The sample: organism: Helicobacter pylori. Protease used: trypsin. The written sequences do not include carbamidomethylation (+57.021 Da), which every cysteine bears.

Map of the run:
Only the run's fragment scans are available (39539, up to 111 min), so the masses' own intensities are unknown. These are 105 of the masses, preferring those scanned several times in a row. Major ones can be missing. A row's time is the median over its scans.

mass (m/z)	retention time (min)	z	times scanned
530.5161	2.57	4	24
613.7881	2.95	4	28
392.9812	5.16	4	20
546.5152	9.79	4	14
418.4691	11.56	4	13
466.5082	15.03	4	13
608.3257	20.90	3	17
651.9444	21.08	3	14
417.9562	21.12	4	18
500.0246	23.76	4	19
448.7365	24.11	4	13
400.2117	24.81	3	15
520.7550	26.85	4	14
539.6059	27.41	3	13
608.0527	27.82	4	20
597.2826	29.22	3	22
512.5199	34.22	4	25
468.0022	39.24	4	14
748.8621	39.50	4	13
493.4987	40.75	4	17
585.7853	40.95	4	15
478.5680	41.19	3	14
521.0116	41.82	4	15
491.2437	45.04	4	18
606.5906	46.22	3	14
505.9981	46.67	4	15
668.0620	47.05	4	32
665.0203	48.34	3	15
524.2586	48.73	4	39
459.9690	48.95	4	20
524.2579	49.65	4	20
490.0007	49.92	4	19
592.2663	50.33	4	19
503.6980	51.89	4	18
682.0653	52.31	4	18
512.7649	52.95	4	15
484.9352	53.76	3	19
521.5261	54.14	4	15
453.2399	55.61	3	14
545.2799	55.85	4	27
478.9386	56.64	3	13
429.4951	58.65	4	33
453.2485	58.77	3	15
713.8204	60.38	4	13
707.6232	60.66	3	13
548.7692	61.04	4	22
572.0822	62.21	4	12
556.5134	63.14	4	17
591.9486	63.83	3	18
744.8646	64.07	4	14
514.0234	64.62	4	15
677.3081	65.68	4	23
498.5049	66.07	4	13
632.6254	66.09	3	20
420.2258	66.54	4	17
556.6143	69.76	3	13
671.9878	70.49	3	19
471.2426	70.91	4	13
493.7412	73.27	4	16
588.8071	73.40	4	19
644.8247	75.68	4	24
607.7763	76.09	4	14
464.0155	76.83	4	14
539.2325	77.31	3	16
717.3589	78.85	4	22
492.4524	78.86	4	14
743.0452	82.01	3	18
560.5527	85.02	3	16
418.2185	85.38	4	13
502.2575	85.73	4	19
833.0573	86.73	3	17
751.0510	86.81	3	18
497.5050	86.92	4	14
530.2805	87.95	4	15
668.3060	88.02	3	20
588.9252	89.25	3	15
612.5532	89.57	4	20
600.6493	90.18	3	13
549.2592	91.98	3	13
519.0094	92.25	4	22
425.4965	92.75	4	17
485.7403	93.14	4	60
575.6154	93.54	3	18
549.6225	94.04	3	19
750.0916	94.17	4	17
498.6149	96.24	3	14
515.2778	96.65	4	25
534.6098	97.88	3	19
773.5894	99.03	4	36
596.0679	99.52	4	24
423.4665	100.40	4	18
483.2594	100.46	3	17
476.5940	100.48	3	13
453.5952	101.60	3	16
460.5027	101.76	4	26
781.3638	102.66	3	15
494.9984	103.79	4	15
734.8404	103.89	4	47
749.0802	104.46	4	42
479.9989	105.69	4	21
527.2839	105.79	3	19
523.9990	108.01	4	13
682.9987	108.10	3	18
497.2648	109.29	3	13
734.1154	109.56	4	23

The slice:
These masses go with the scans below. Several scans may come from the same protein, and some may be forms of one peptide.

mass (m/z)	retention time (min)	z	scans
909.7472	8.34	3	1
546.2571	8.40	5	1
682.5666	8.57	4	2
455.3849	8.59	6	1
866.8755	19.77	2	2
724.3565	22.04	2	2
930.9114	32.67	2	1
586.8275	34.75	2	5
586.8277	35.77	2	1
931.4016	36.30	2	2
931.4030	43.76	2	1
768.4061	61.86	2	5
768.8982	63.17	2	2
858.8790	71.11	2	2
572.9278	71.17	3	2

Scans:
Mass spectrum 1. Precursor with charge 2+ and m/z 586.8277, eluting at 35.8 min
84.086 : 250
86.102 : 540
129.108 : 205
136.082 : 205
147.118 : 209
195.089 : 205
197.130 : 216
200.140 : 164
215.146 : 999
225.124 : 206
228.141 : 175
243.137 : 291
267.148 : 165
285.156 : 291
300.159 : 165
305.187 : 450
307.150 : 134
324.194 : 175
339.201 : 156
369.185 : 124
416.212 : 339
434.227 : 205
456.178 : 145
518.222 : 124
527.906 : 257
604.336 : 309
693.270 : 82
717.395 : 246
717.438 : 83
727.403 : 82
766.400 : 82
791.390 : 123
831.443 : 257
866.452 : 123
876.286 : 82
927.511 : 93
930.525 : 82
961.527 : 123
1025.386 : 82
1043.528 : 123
Peak identities: [(147.118, "y1"), (305.187, "y3"), (434.227, "y4"), (604.336, "y6"), (717.395, "y7"), (831.443, "y8"), (930.525, "y9"), (243.137, "b2"), (200.140, "y2-H2O"), (416.212, "y4-H2O"), (225.124, "b2-H2O"), (324.194, "b3-H2O"), (215.146, "a2"), (285.156, "NLG internal"), (300.159, "GIE internal")]
Ranking:
* ELVNLGIESAK (prob. 99%)
From: Beta-lactamase (hcpA, A0AAE7P6U6)

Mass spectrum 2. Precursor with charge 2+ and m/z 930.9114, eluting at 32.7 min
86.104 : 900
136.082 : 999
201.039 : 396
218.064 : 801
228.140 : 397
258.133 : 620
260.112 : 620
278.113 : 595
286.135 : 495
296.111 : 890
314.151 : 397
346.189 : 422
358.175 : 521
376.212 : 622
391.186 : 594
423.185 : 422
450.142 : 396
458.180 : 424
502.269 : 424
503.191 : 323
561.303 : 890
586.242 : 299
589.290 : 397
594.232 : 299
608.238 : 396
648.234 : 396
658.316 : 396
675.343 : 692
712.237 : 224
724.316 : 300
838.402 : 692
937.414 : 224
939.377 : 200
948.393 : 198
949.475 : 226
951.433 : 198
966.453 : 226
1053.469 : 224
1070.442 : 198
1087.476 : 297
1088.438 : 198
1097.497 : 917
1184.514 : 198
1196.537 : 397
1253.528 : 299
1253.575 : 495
Peak identities: [(376.212, "y4"), (561.303, "y6"), (675.343, "y7"), (838.402, "y8"), (966.453, "y9"), (1097.497, "y10"), (1196.537, "y11"), (1253.575, "y12"), (218.064, "b2"), (608.238, "b5"), (658.316, "y7-NH3"), (648.234, "b6-NH3")]
Ranking:
* GCYNLGVMQYNGQGTAK (prob. 99%)
From: Beta-lactamase (hcpA, A0AAE7P6U6)

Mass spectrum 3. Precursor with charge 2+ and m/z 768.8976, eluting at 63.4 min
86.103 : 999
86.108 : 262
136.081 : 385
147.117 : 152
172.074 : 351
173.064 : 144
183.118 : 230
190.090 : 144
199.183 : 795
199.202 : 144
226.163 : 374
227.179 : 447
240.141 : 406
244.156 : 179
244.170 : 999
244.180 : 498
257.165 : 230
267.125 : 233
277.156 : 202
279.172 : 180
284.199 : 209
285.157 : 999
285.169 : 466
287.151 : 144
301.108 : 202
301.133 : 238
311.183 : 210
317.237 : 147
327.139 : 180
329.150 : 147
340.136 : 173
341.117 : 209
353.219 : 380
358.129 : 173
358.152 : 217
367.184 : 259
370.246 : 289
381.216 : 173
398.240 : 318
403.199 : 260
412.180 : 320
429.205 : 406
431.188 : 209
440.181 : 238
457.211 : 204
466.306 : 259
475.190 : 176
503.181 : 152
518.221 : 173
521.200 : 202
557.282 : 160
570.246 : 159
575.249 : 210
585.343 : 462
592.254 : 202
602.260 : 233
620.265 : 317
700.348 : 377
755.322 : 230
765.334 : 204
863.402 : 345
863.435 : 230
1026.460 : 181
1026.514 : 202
Peak identities: [(147.117, "y1"), (244.170, "y2"), (585.343, "y6"), (700.348, "y7"), (863.435, "y8"), (1026.514, "y9"), (227.179, "b2"), (284.199, "b3"), (398.240, "b4"), (381.216, "b4-NH3"), (199.183, "a2"), (370.246, "a4"), (285.157, "LGN internal")]
Ranking:
* LLGNLYYN[+0.9840]GQGVPK (prob. 99%)
From: Beta-lactamase (hcpA, A0AAE7P6U6)

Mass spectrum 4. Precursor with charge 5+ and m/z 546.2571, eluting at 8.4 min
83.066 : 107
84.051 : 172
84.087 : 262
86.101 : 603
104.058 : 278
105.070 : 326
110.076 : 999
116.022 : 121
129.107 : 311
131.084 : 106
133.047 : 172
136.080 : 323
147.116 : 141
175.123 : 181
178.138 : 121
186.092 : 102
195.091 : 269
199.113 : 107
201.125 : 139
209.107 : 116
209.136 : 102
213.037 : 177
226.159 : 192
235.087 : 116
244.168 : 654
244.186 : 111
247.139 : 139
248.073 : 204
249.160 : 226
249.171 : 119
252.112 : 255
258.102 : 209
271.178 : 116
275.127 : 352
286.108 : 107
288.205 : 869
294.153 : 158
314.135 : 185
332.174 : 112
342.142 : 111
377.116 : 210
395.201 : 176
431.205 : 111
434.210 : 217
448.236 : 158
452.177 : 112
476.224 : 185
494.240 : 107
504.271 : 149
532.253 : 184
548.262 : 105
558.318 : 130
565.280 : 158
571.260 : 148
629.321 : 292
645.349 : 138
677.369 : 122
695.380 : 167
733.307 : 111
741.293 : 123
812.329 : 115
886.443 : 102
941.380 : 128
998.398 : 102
Peak identities: [(147.116, "y1"), (244.168, "y2"), (558.318, "y6"), (695.380, "y7"), (248.073, "b2"), (377.116, "b3"), (741.293, "b6"), (812.329, "b7"), (941.380, "b8"), (998.398, "b9"), (226.159, "y2-H2O"), (677.369, "y7-H2O")]
Ranking:
* SCELNHAEGCMVLGSLHHHGVGTPK (prob. 90%)
From: a variant or close relative of Beta-lactamase (hcpA, A0AAE7P6U6)

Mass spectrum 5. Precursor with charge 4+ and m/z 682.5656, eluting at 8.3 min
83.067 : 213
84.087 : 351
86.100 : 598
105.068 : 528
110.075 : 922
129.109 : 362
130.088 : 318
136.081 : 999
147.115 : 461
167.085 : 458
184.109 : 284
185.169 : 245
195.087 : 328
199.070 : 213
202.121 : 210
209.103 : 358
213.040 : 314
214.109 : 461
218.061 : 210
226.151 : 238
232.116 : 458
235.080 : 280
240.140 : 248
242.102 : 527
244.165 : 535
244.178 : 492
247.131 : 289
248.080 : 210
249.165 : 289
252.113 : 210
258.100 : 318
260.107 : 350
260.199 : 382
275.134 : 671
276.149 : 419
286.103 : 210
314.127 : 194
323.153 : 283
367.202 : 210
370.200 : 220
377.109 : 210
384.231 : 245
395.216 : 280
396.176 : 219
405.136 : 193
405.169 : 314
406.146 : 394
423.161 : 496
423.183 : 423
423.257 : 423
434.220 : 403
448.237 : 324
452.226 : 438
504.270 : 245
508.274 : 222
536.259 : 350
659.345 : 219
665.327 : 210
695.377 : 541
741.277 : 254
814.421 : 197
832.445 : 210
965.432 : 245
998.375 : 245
Same neutral mass as scan 4, at another charge and at about the same time. Shared peaks include scan 4's b3, b6, y1, y2 and y7.
Peak identities: [(147.115, "y1"), (244.165, "y2"), (695.377, "y7"), (832.445, "y8"), (377.109, "b3"), (741.277, "b6"), (998.375, "b9"), (130.088, "y1-NH3"), (226.151, "y2-H2O"), (384.231, "y4-H2O"), (814.421, "y8-H2O")]
Ranking:
* SCELNHAEGCMVLGSLHHHGVGTPK (prob. 90%)
From: a variant or close relative of Beta-lactamase (hcpA, A0AAE7P6U6)

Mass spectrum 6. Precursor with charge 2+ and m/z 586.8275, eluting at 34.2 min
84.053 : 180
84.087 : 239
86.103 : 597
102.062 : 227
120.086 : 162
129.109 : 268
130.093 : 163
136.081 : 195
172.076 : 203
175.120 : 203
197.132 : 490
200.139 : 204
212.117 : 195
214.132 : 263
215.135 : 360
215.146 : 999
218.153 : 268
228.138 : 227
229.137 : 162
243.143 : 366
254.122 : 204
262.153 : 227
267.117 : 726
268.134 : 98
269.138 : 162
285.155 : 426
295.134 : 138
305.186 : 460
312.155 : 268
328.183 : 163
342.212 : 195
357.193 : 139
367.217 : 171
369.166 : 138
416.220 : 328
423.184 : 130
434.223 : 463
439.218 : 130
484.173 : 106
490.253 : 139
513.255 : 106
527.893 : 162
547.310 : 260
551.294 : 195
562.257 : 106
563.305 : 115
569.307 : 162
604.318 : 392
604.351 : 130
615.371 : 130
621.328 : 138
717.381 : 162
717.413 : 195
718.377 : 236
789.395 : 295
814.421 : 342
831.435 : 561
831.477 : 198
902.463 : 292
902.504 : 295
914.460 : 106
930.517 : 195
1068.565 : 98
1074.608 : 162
The same precursor as scan 1, but 2 min earlier. The peaks in common include that scan's b2, y3, y4 and y9.
Peak identities: [(218.153, "y2"), (305.186, "y3"), (434.223, "y4"), (547.310, "y5"), (604.318, "y6"), (717.413, "y7"), (831.477, "y8"), (416.220, "y8^2"), (930.517, "y9"), (243.143, "b2"), (342.212, "b3"), (569.307, "b5"), (200.139, "y2-H2O"), (814.421, "y8-NH3"), (439.218, "b4-NH3"), (215.135, "a2"), (285.155, "NLG internal")]
Ranking:
* ELVNLGIESAK (prob. 99%)
From: Beta-lactamase (hcpA, A0AAE7P6U6)

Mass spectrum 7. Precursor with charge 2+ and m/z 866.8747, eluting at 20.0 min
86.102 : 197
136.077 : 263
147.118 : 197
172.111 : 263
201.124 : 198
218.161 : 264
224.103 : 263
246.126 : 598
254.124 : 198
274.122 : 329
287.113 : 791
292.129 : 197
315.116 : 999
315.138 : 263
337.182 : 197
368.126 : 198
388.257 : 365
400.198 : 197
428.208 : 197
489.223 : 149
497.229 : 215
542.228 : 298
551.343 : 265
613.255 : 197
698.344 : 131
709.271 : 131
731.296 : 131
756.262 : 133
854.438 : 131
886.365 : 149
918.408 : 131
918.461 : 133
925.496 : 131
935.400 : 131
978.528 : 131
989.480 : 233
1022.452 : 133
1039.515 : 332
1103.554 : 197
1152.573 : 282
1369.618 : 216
Peak identities: [(147.118, "y1"), (218.161, "y2"), (388.257, "y4"), (551.343, "y5"), (698.344, "y6"), (918.461, "y8"), (989.480, "y9"), (1103.554, "y10"), (201.124, "y2-NH3"), (925.496, "y9-CH4SO"), (136.077, "imm(Y)")]
Ranking:
* DSPGCINAGYM[+15.9949]YGIAK (prob. 90%)
From: a variant or close relative of Beta-lactamase (hcpA, A0AAE7P6U6)

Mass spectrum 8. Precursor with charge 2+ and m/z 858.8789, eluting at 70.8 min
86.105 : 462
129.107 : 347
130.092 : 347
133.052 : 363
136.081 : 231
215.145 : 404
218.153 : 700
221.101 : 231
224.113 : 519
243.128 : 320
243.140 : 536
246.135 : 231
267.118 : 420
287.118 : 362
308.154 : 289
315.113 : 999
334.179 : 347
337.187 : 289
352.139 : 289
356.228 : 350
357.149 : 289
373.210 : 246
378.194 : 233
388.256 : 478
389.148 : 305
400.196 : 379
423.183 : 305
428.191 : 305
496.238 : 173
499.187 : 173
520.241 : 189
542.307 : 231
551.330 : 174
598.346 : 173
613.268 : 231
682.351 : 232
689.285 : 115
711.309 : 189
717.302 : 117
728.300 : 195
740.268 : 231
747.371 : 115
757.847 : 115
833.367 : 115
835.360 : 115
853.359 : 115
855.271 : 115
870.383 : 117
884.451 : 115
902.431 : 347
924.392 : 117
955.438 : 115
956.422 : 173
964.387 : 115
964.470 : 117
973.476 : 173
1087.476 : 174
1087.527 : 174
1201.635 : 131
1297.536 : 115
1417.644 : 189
Compared with scan 7, the neutral mass is about 15.99 Da lighter. Recurring here: that scan's y4 and y5. Moved by the same mass: scan 7's y6 to 682.351, y9 to 973.476.
Peak identities: [(218.153, "y2"), (388.256, "y4"), (551.330, "y5"), (682.351, "y6"), (902.431, "y8"), (973.476, "y9"), (1087.527, "y10"), (1417.644, "y13"), (757.847, "y14^2"), (357.149, "b4"), (956.422, "y9-NH3")]
Ranking:
* DSPGCINAGYMYGIAK (prob. 99%)
From: a variant or close relative of Beta-lactamase (hcpA, A0AAE7P6U6)

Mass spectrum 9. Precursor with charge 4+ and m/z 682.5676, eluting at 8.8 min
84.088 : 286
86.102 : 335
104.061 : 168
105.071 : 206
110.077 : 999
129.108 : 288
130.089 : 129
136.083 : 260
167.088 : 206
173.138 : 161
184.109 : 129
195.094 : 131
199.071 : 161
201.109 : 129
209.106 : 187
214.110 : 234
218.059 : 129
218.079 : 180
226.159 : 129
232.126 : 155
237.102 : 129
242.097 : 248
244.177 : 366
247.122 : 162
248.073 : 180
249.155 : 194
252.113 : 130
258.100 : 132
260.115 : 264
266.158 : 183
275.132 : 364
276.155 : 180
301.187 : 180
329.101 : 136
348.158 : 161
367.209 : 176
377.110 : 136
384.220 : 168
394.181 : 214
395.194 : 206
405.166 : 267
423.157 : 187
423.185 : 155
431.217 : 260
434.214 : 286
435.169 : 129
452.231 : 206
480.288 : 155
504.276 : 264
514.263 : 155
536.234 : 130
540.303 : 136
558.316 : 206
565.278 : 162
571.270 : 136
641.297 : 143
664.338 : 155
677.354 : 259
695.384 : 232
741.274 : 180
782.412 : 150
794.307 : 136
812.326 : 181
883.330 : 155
Same neutral mass as scan 4, at another charge and at about the same time. Shared peaks include scan 4's b2, b3, b7, y6 and y7.
Peak identities: [(558.316, "y6"), (695.384, "y7"), (480.288, "y14^3"), (248.073, "b2"), (377.110, "b3"), (741.274, "b6"), (812.326, "b7"), (130.089, "y1-NH3"), (384.220, "y4-H2O"), (540.303, "y6-H2O"), (677.354, "y7-H2O"), (794.307, "b7-H2O")]
Ranking:
* SCELNHAEGCMVLGSLHHHGVGTPK (prob. 90%)
From: a variant or close relative of Beta-lactamase (hcpA, A0AAE7P6U6)

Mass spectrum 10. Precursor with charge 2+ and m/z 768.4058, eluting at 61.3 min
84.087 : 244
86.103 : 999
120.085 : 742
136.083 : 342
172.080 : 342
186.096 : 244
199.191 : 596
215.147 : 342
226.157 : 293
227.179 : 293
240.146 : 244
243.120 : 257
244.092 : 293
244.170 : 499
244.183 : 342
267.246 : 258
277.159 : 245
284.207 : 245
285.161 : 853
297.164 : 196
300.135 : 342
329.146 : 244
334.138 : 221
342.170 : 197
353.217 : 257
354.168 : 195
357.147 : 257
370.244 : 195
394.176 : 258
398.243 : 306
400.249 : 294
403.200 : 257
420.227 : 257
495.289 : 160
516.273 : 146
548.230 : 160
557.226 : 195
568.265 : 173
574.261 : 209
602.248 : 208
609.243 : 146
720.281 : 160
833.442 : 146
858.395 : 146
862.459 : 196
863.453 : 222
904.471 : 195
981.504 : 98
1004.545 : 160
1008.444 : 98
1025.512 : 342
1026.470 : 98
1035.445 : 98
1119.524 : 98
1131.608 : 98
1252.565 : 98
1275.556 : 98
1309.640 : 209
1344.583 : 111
Against scan 3, this peptide measures about 0.98 Da lighter. The peaks in common include that scan's b2, b3, b4 and y2. Moved by the same mass: that scan's y8 to 862.459, y9 to 1025.512.
Peak identities: [(244.170, "y2"), (400.249, "y4"), (862.459, "y8"), (1025.512, "y9"), (1309.640, "y12"), (227.179, "b2"), (284.207, "b3"), (398.243, "b4"), (226.157, "y2-H2O"), (1119.524, "b10-NH3"), (199.191, "a2"), (370.244, "a4")]
Ranking:
* LLGNLYYNGQGVPK (prob. 99%)
From: Beta-lactamase (hcpA, A0AAE7P6U6)

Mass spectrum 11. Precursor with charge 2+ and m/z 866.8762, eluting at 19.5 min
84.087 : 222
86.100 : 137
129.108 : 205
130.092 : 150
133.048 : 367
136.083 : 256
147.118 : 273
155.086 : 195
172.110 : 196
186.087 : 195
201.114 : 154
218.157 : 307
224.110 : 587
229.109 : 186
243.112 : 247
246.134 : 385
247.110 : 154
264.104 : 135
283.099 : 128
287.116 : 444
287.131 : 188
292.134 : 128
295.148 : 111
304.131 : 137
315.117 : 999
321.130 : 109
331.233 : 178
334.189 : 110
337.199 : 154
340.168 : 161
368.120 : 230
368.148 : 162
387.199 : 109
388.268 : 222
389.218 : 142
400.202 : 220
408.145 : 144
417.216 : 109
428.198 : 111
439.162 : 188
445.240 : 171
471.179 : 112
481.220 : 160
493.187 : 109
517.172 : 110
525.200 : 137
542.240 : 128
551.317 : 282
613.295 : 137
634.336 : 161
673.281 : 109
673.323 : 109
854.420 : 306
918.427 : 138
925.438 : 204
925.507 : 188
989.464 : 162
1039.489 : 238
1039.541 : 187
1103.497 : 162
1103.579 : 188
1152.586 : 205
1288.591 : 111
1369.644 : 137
Same precursor as scan 7. Recurring here: scan 7's y1, y2 and y9.
Peak identities: [(147.118, "y1"), (218.157, "y2"), (331.233, "y3"), (388.268, "y4"), (551.317, "y5"), (918.427, "y8"), (989.464, "y9"), (1103.497, "y10"), (517.172, "b5"), (1152.586, "y11-CH4SO"), (1369.644, "y13-CH4SO")]
Ranking:
* DSPGCINAGYM[+15.9949]YGIAK (prob. 90%)
From: a variant or close relative of Beta-lactamase (hcpA, A0AAE7P6U6)

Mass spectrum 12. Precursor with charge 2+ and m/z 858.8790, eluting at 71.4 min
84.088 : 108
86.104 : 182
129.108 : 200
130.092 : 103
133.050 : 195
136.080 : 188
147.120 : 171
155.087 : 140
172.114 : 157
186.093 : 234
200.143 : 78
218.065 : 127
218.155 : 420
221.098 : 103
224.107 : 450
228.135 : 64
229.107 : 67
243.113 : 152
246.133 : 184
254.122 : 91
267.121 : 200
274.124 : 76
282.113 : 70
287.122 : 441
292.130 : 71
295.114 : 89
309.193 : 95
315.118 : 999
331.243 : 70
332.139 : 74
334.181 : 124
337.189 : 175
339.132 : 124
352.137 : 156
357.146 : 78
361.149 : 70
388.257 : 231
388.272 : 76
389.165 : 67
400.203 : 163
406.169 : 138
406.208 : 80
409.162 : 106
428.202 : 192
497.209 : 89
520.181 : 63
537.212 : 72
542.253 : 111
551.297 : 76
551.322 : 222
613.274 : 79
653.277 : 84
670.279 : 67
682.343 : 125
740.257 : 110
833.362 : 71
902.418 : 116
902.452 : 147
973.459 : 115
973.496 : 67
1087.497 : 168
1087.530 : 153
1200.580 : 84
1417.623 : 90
Same precursor as scan 8. Recurring here: scan 8's y2, y4, y5, y6, y8, y9, y10 and y13.
Peak identities: [(147.120, "y1"), (218.155, "y2"), (331.243, "y3"), (388.257, "y4"), (551.322, "y5"), (682.343, "y6"), (902.452, "y8"), (973.496, "y9"), (1087.530, "y10"), (1200.580, "y11"), (1417.623, "y13"), (357.146, "b4"), (200.143, "y2-H2O"), (282.113, "b3-H2O"), (339.132, "b4-H2O")]
Ranking:
* DSPGCINAGYMYGIAK (prob. 99%)
From: a variant or close relative of Beta-lactamase (hcpA, A0AAE7P6U6)

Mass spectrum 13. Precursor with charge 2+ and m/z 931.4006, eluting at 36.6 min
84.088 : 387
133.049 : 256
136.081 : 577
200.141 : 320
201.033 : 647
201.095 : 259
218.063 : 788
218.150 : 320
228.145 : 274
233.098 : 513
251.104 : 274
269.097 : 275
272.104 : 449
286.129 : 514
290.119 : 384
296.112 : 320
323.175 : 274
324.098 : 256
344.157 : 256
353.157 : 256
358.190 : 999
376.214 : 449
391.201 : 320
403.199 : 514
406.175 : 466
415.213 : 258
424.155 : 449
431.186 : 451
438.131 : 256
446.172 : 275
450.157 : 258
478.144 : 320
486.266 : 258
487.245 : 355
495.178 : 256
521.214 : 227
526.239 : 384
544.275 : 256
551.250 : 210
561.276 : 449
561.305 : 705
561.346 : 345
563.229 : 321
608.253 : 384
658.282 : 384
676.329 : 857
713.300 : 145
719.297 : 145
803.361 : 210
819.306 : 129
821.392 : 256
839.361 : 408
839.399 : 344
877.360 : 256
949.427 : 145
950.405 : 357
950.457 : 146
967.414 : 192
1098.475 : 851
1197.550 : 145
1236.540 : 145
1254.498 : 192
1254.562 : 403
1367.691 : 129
Against scan 2, the neutral mass is about 0.98 Da heavier. The peaks in common include scan 2's b2, b5, y4 and y6. Moved by the same mass: scan 2's y7 to 676.329, y8 to 839.399, y9 to 967.414, y10 to 1098.475, y12 to 1254.562.
Peak identities: [(218.150, "y2"), (376.214, "y4"), (561.305, "y6"), (676.329, "y7"), (839.399, "y8"), (967.414, "y9"), (1098.475, "y10"), (1197.550, "y11"), (1254.562, "y12"), (1367.691, "y13"), (218.063, "b2"), (495.178, "b4"), (608.253, "b5"), (200.141, "y2-H2O"), (486.266, "y5-H2O"), (487.245, "y5-NH3"), (544.275, "y6-NH3"), (821.392, "y8-H2O"), (949.427, "y9-H2O"), (950.405, "y9-NH3"), (1236.540, "y12-H2O"), (478.144, "b4-NH3"), (877.360, "b8-H2O"), (344.157, "GQGT internal"), (391.201, "YNL internal")]
Ranking:
* GCYNLGVMQYN[+0.9840]GQGTAK (prob. 99%)
From: Beta-lactamase (hcpA, A0AAE7P6U6)

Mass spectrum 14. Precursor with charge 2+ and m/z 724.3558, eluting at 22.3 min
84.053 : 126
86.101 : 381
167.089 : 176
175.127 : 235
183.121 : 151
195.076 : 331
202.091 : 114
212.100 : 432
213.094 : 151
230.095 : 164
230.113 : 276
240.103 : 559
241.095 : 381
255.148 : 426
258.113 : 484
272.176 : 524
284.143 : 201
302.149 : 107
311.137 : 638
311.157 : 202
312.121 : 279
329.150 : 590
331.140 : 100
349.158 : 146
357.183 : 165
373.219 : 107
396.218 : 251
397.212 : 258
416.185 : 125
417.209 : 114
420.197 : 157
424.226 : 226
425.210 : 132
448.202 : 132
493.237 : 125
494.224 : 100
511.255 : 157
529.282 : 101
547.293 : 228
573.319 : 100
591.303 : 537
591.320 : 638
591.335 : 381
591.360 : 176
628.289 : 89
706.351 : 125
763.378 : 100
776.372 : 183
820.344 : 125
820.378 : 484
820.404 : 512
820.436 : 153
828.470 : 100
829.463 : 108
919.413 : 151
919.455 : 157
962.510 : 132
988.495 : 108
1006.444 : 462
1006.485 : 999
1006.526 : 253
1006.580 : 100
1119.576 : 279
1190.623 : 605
Peak identities: [(272.176, "y2"), (373.219, "y3"), (591.320, "y5"), (706.351, "y6"), (763.378, "y7"), (820.404, "y8"), (919.455, "y9"), (1006.485, "y10"), (1119.576, "y11"), (1190.623, "y12"), (258.113, "b2"), (329.150, "b3"), (529.282, "b5"), (255.148, "y2-NH3"), (573.319, "y5-H2O"), (988.495, "y10-H2O"), (240.103, "b2-H2O"), (311.137, "b3-H2O"), (312.121, "b3-NH3"), (424.226, "b4-H2O"), (425.210, "b4-NH3"), (511.255, "b5-H2O"), (230.113, "a2"), (417.209, "FATP internal")]
Ranking:
* QEAISVGGDFATPR (prob. 99%)
From: dihydropteroate synthase (folP, A0AAE7P5U1)

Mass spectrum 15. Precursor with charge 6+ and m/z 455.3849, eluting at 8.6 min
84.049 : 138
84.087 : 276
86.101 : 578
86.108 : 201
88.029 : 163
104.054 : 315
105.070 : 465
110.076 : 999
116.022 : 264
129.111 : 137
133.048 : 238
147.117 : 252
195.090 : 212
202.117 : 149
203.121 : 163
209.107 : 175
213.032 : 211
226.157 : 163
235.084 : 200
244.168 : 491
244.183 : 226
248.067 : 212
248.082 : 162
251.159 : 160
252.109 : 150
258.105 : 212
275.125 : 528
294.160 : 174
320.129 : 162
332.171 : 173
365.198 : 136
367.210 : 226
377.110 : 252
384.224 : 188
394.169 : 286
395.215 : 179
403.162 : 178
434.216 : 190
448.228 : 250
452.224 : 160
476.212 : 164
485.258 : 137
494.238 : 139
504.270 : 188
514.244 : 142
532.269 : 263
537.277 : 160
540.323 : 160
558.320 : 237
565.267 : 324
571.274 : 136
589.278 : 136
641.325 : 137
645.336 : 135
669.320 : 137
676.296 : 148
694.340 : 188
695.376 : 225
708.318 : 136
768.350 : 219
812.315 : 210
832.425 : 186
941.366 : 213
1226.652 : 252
Same neutral mass as scan 4, in a different charge state and at about the same time. Recurring here: that scan's b2, b3, b7, b8, y1, y2, y6 and y7.
Peak identities: [(147.117, "y1"), (244.168, "y2"), (251.159, "y5^2"), (558.320, "y6"), (695.376, "y7"), (832.425, "y8"), (485.258, "y9^2"), (1226.652, "y12"), (248.067, "b2"), (377.110, "b3"), (812.315, "b7"), (941.366, "b8"), (226.157, "y2-H2O"), (384.224, "y4-H2O"), (540.323, "y6-H2O"), (258.105, "AEG internal"), (403.162, "CEL internal"), (494.238, "ELNH internal"), (104.054, "imm(M)")]
Ranking:
* SCELNHAEGCMVLGSLHHHGVGTPK (prob. 99%)
From: a variant or close relative of Beta-lactamase (hcpA, A0AAE7P6U6)

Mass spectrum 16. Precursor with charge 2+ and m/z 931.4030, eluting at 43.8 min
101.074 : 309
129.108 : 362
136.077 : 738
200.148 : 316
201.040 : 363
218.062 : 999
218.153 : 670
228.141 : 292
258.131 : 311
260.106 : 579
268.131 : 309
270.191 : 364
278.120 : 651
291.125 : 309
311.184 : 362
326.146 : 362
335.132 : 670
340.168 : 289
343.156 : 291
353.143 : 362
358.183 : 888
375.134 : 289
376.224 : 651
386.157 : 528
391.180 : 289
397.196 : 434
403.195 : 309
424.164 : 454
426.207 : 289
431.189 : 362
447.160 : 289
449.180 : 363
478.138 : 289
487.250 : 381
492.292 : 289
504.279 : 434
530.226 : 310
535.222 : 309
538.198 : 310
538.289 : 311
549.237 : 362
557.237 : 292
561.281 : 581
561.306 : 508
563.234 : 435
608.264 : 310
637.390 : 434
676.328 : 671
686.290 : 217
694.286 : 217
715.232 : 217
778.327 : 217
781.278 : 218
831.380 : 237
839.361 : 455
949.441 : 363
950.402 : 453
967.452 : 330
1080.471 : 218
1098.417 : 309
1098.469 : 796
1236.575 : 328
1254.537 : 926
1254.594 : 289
The same precursor as scan 13, but 7 min later. Recurring here: scan 13's b2, b5, y2, y4, y6, y7 and y10.
Peak identities: [(218.153, "y2"), (376.224, "y4"), (504.279, "y5"), (561.306, "y6"), (676.328, "y7"), (839.361, "y8"), (967.452, "y9"), (1098.469, "y10"), (1254.594, "y12"), (218.062, "b2"), (608.264, "b5"), (487.250, "y5-NH3"), (949.441, "y9-H2O"), (950.402, "y9-NH3"), (1080.471, "y10-H2O"), (1236.575, "y12-H2O"), (478.138, "b4-NH3"), (353.143, "a3"), (538.198, "MQYN[+0.9840] internal"), (101.074, "imm(Q)"), (136.077, "imm(Y)")]
Ranking:
* GCYNLGVMQYN[+0.9840]GQGTAK (prob. 98%)
From: Beta-lactamase (hcpA, A0AAE7P6U6)

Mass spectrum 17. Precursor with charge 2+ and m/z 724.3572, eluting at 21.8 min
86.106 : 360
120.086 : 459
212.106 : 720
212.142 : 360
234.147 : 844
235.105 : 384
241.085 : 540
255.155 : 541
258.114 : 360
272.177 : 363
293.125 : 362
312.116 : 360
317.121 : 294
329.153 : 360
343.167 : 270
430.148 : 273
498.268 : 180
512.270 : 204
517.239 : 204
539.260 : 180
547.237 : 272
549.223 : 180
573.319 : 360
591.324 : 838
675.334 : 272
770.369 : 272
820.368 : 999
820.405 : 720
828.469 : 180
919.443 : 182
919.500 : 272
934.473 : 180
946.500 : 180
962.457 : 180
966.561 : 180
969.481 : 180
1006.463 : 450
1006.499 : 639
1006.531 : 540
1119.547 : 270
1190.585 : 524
Same precursor as scan 14. The peaks in common include that scan's b2, b3, y2, y5, y8, y9 and y10.
Peak identities: [(272.177, "y2"), (591.324, "y5"), (820.405, "y8"), (919.443, "y9"), (1006.499, "y10"), (1119.547, "y11"), (1190.585, "y12"), (258.114, "b2"), (329.153, "b3"), (255.155, "y2-NH3"), (573.319, "y5-H2O"), (241.085, "b2-NH3"), (312.116, "b3-NH3")]
Ranking:
* QEAISVGGDFATPR (prob. 99%)
From: dihydropteroate synthase (folP, A0AAE7P5U1)

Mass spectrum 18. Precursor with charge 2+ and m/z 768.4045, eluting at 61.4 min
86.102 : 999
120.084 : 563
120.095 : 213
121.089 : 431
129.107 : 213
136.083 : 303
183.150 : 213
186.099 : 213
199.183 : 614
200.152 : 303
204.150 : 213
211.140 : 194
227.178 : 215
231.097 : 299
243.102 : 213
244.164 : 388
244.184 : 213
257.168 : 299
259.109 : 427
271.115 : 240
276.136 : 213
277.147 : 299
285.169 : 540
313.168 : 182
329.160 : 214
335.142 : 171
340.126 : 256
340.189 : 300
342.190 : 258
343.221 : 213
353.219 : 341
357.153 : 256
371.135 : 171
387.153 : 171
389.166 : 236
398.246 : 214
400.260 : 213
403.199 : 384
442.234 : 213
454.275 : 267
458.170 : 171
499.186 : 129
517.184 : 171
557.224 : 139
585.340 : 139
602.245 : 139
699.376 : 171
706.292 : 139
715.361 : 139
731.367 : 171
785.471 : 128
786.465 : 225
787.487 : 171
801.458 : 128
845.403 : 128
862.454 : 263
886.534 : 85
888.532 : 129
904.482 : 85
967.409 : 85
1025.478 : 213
Same precursor as scan 10 and at about the same time. Shared peaks include scan 10's b2, b4, y2, y4 and y8.
Peak identities: [(244.164, "y2"), (343.221, "y3"), (400.260, "y4"), (585.340, "y6"), (699.376, "y7"), (862.454, "y8"), (1025.478, "y9"), (227.178, "b2"), (398.246, "b4"), (845.403, "y8-NH3"), (199.183, "a2")]
Ranking:
* LLGNLYYNGQGVPK (prob. 99%)
From: Beta-lactamase (hcpA, A0AAE7P6U6)

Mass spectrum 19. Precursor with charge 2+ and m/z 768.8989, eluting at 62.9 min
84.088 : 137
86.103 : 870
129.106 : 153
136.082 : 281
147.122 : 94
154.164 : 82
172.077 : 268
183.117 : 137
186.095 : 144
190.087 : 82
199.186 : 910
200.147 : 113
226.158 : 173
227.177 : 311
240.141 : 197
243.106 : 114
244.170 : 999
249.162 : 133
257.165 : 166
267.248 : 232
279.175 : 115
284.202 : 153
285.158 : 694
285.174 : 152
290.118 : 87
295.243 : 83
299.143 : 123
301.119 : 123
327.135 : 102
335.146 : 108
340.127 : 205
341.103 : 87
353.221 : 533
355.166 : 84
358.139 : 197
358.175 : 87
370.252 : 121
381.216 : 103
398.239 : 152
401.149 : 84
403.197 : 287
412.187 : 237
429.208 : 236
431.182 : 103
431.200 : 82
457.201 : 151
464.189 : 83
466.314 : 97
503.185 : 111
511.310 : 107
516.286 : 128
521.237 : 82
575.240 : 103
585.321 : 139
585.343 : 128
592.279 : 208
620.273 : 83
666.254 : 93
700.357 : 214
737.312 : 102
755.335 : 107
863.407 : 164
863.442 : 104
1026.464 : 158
Same precursor as scan 3. Shared peaks include scan 3's b2, b3, b4, y2, y6, y7 and y8.
Peak identities: [(244.170, "y2"), (585.343, "y6"), (700.357, "y7"), (863.442, "y8"), (1026.464, "y9"), (227.177, "b2"), (284.202, "b3"), (398.239, "b4"), (511.310, "b5"), (129.106, "y1-H2O"), (226.158, "y2-H2O"), (381.216, "b4-NH3"), (199.186, "a2"), (370.252, "a4"), (243.106, "GQG internal"), (285.158, "LGN internal"), (301.119, "N[+0.9840]GQ internal"), (358.139, "N[+0.9840]GQG internal")]
Ranking:
* LLGNLYYN[+0.9840]GQGVPK (prob. 98%)
From: Beta-lactamase (hcpA, A0AAE7P6U6)

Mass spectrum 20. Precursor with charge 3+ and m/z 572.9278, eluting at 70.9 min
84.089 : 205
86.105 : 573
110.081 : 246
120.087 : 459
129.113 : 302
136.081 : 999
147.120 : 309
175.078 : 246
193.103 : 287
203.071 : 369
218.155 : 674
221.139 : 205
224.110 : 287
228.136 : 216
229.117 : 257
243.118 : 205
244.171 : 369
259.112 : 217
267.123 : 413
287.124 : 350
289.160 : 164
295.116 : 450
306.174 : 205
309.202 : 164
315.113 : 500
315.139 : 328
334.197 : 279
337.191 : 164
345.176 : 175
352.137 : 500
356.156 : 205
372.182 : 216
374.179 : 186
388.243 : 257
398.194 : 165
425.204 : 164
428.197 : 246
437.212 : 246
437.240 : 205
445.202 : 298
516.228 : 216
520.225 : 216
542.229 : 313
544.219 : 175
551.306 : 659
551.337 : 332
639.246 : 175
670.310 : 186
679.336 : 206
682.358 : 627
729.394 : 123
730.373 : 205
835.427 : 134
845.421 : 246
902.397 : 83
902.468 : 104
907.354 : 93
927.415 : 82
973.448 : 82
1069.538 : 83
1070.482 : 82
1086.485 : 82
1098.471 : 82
The same neutral mass as scan 12, in a different charge state and at about the same time. Shared peaks include that scan's y2, y6 and y8.
Peak identities: [(218.155, "y2"), (388.243, "y4"), (551.306, "y5"), (682.358, "y6"), (845.421, "y7"), (902.468, "y8"), (973.448, "y9"), (203.071, "b2"), (1070.482, "y10-NH3"), (175.078, "a2")]
Ranking:
* DSPGCINAGYMYGIAK (prob. 99%)
From: a variant or close relative of Beta-lactamase (hcpA, A0AAE7P6U6)

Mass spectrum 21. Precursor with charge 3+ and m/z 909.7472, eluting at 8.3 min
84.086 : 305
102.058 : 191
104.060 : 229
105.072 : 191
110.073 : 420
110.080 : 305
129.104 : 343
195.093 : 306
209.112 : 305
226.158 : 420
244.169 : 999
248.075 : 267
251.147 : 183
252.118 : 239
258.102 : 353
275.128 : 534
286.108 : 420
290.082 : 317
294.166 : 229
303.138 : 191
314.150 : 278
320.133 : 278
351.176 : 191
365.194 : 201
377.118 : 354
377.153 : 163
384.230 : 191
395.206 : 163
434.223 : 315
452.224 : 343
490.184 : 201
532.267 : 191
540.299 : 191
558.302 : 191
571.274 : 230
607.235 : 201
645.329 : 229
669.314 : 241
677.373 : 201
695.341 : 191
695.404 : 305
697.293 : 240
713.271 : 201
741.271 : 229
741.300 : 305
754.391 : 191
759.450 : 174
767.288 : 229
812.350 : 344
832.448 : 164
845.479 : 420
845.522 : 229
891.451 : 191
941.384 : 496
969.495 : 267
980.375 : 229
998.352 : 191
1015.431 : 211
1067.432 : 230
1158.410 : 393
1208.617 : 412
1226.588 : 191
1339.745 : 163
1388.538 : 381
The same neutral mass as scan 5, at another charge and at about the same time. Recurring here: scan 5's b3, y2 and y8.
Peak identities: [(244.169, "y2"), (251.147, "y5^2"), (695.404, "y7"), (832.448, "y8"), (969.495, "y9"), (1339.745, "y13"), (248.075, "b2"), (377.118, "b3"), (490.184, "b4"), (741.300, "b6"), (812.350, "b7"), (941.384, "b8"), (1158.410, "b10"), (1388.538, "b12"), (129.104, "y1-H2O"), (226.158, "y2-H2O"), (384.230, "y4-H2O"), (540.299, "y6-H2O"), (677.373, "y7-H2O"), (1208.617, "y12-H2O"), (980.375, "b9-H2O"), (351.176, "HGVG internal"), (365.194, "LNH internal"), (395.206, "GSLH internal"), (102.058, "imm(E)"), (110.073, "imm(H)")]
Ranking:
* SCELNHAEGCMVLGSLHHHGVGTPK (prob. 99%)
From: a variant or close relative of Beta-lactamase (hcpA, A0AAE7P6U6)

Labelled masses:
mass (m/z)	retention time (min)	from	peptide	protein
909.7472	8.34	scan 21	SCELNHAEGCMVLGSLHHHGVGTPK	a variant or close relative of hcpA
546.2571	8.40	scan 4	SCELNHAEGCMVLGSLHHHGVGTPK	a variant or close relative of hcpA
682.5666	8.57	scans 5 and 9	SCELNHAEGCMVLGSLHHHGVGTPK	a variant or close relative of hcpA
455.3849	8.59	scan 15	SCELNHAEGCMVLGSLHHHGVGTPK	a variant or close relative of hcpA
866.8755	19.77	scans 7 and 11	DSPGCINAGYM[+15.9949]YGIAK	a variant or close relative of hcpA
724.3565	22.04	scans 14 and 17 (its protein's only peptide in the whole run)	QEAISVGGDFATPR	folP (rests on one peptide)
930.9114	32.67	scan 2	GCYNLGVMQYNGQGTAK	hcpA
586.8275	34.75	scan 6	ELVNLGIESAK	hcpA
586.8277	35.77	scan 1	ELVNLGIESAK	hcpA
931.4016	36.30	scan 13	GCYNLGVMQYN[+0.9840]GQGTAK	hcpA
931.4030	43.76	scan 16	GCYNLGVMQYN[+0.9840]GQGTAK	hcpA
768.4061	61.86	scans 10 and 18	LLGNLYYNGQGVPK	hcpA
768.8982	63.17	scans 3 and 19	LLGNLYYN[+0.9840]GQGVPK	hcpA
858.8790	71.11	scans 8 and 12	DSPGCINAGYMYGIAK	a variant or close relative of hcpA
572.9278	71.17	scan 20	DSPGCINAGYMYGIAK	a variant or close relative of hcpA

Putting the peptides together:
- Scans 1, 2, 3, 4, 5, 6, 7, 8, 9, 10, 11, 12, 13, 15, 16, 18, 19, 20 and 21: 5 peptides of Beta-lactamase (hcpA, A0AAE7P6U6) or of its close relatives.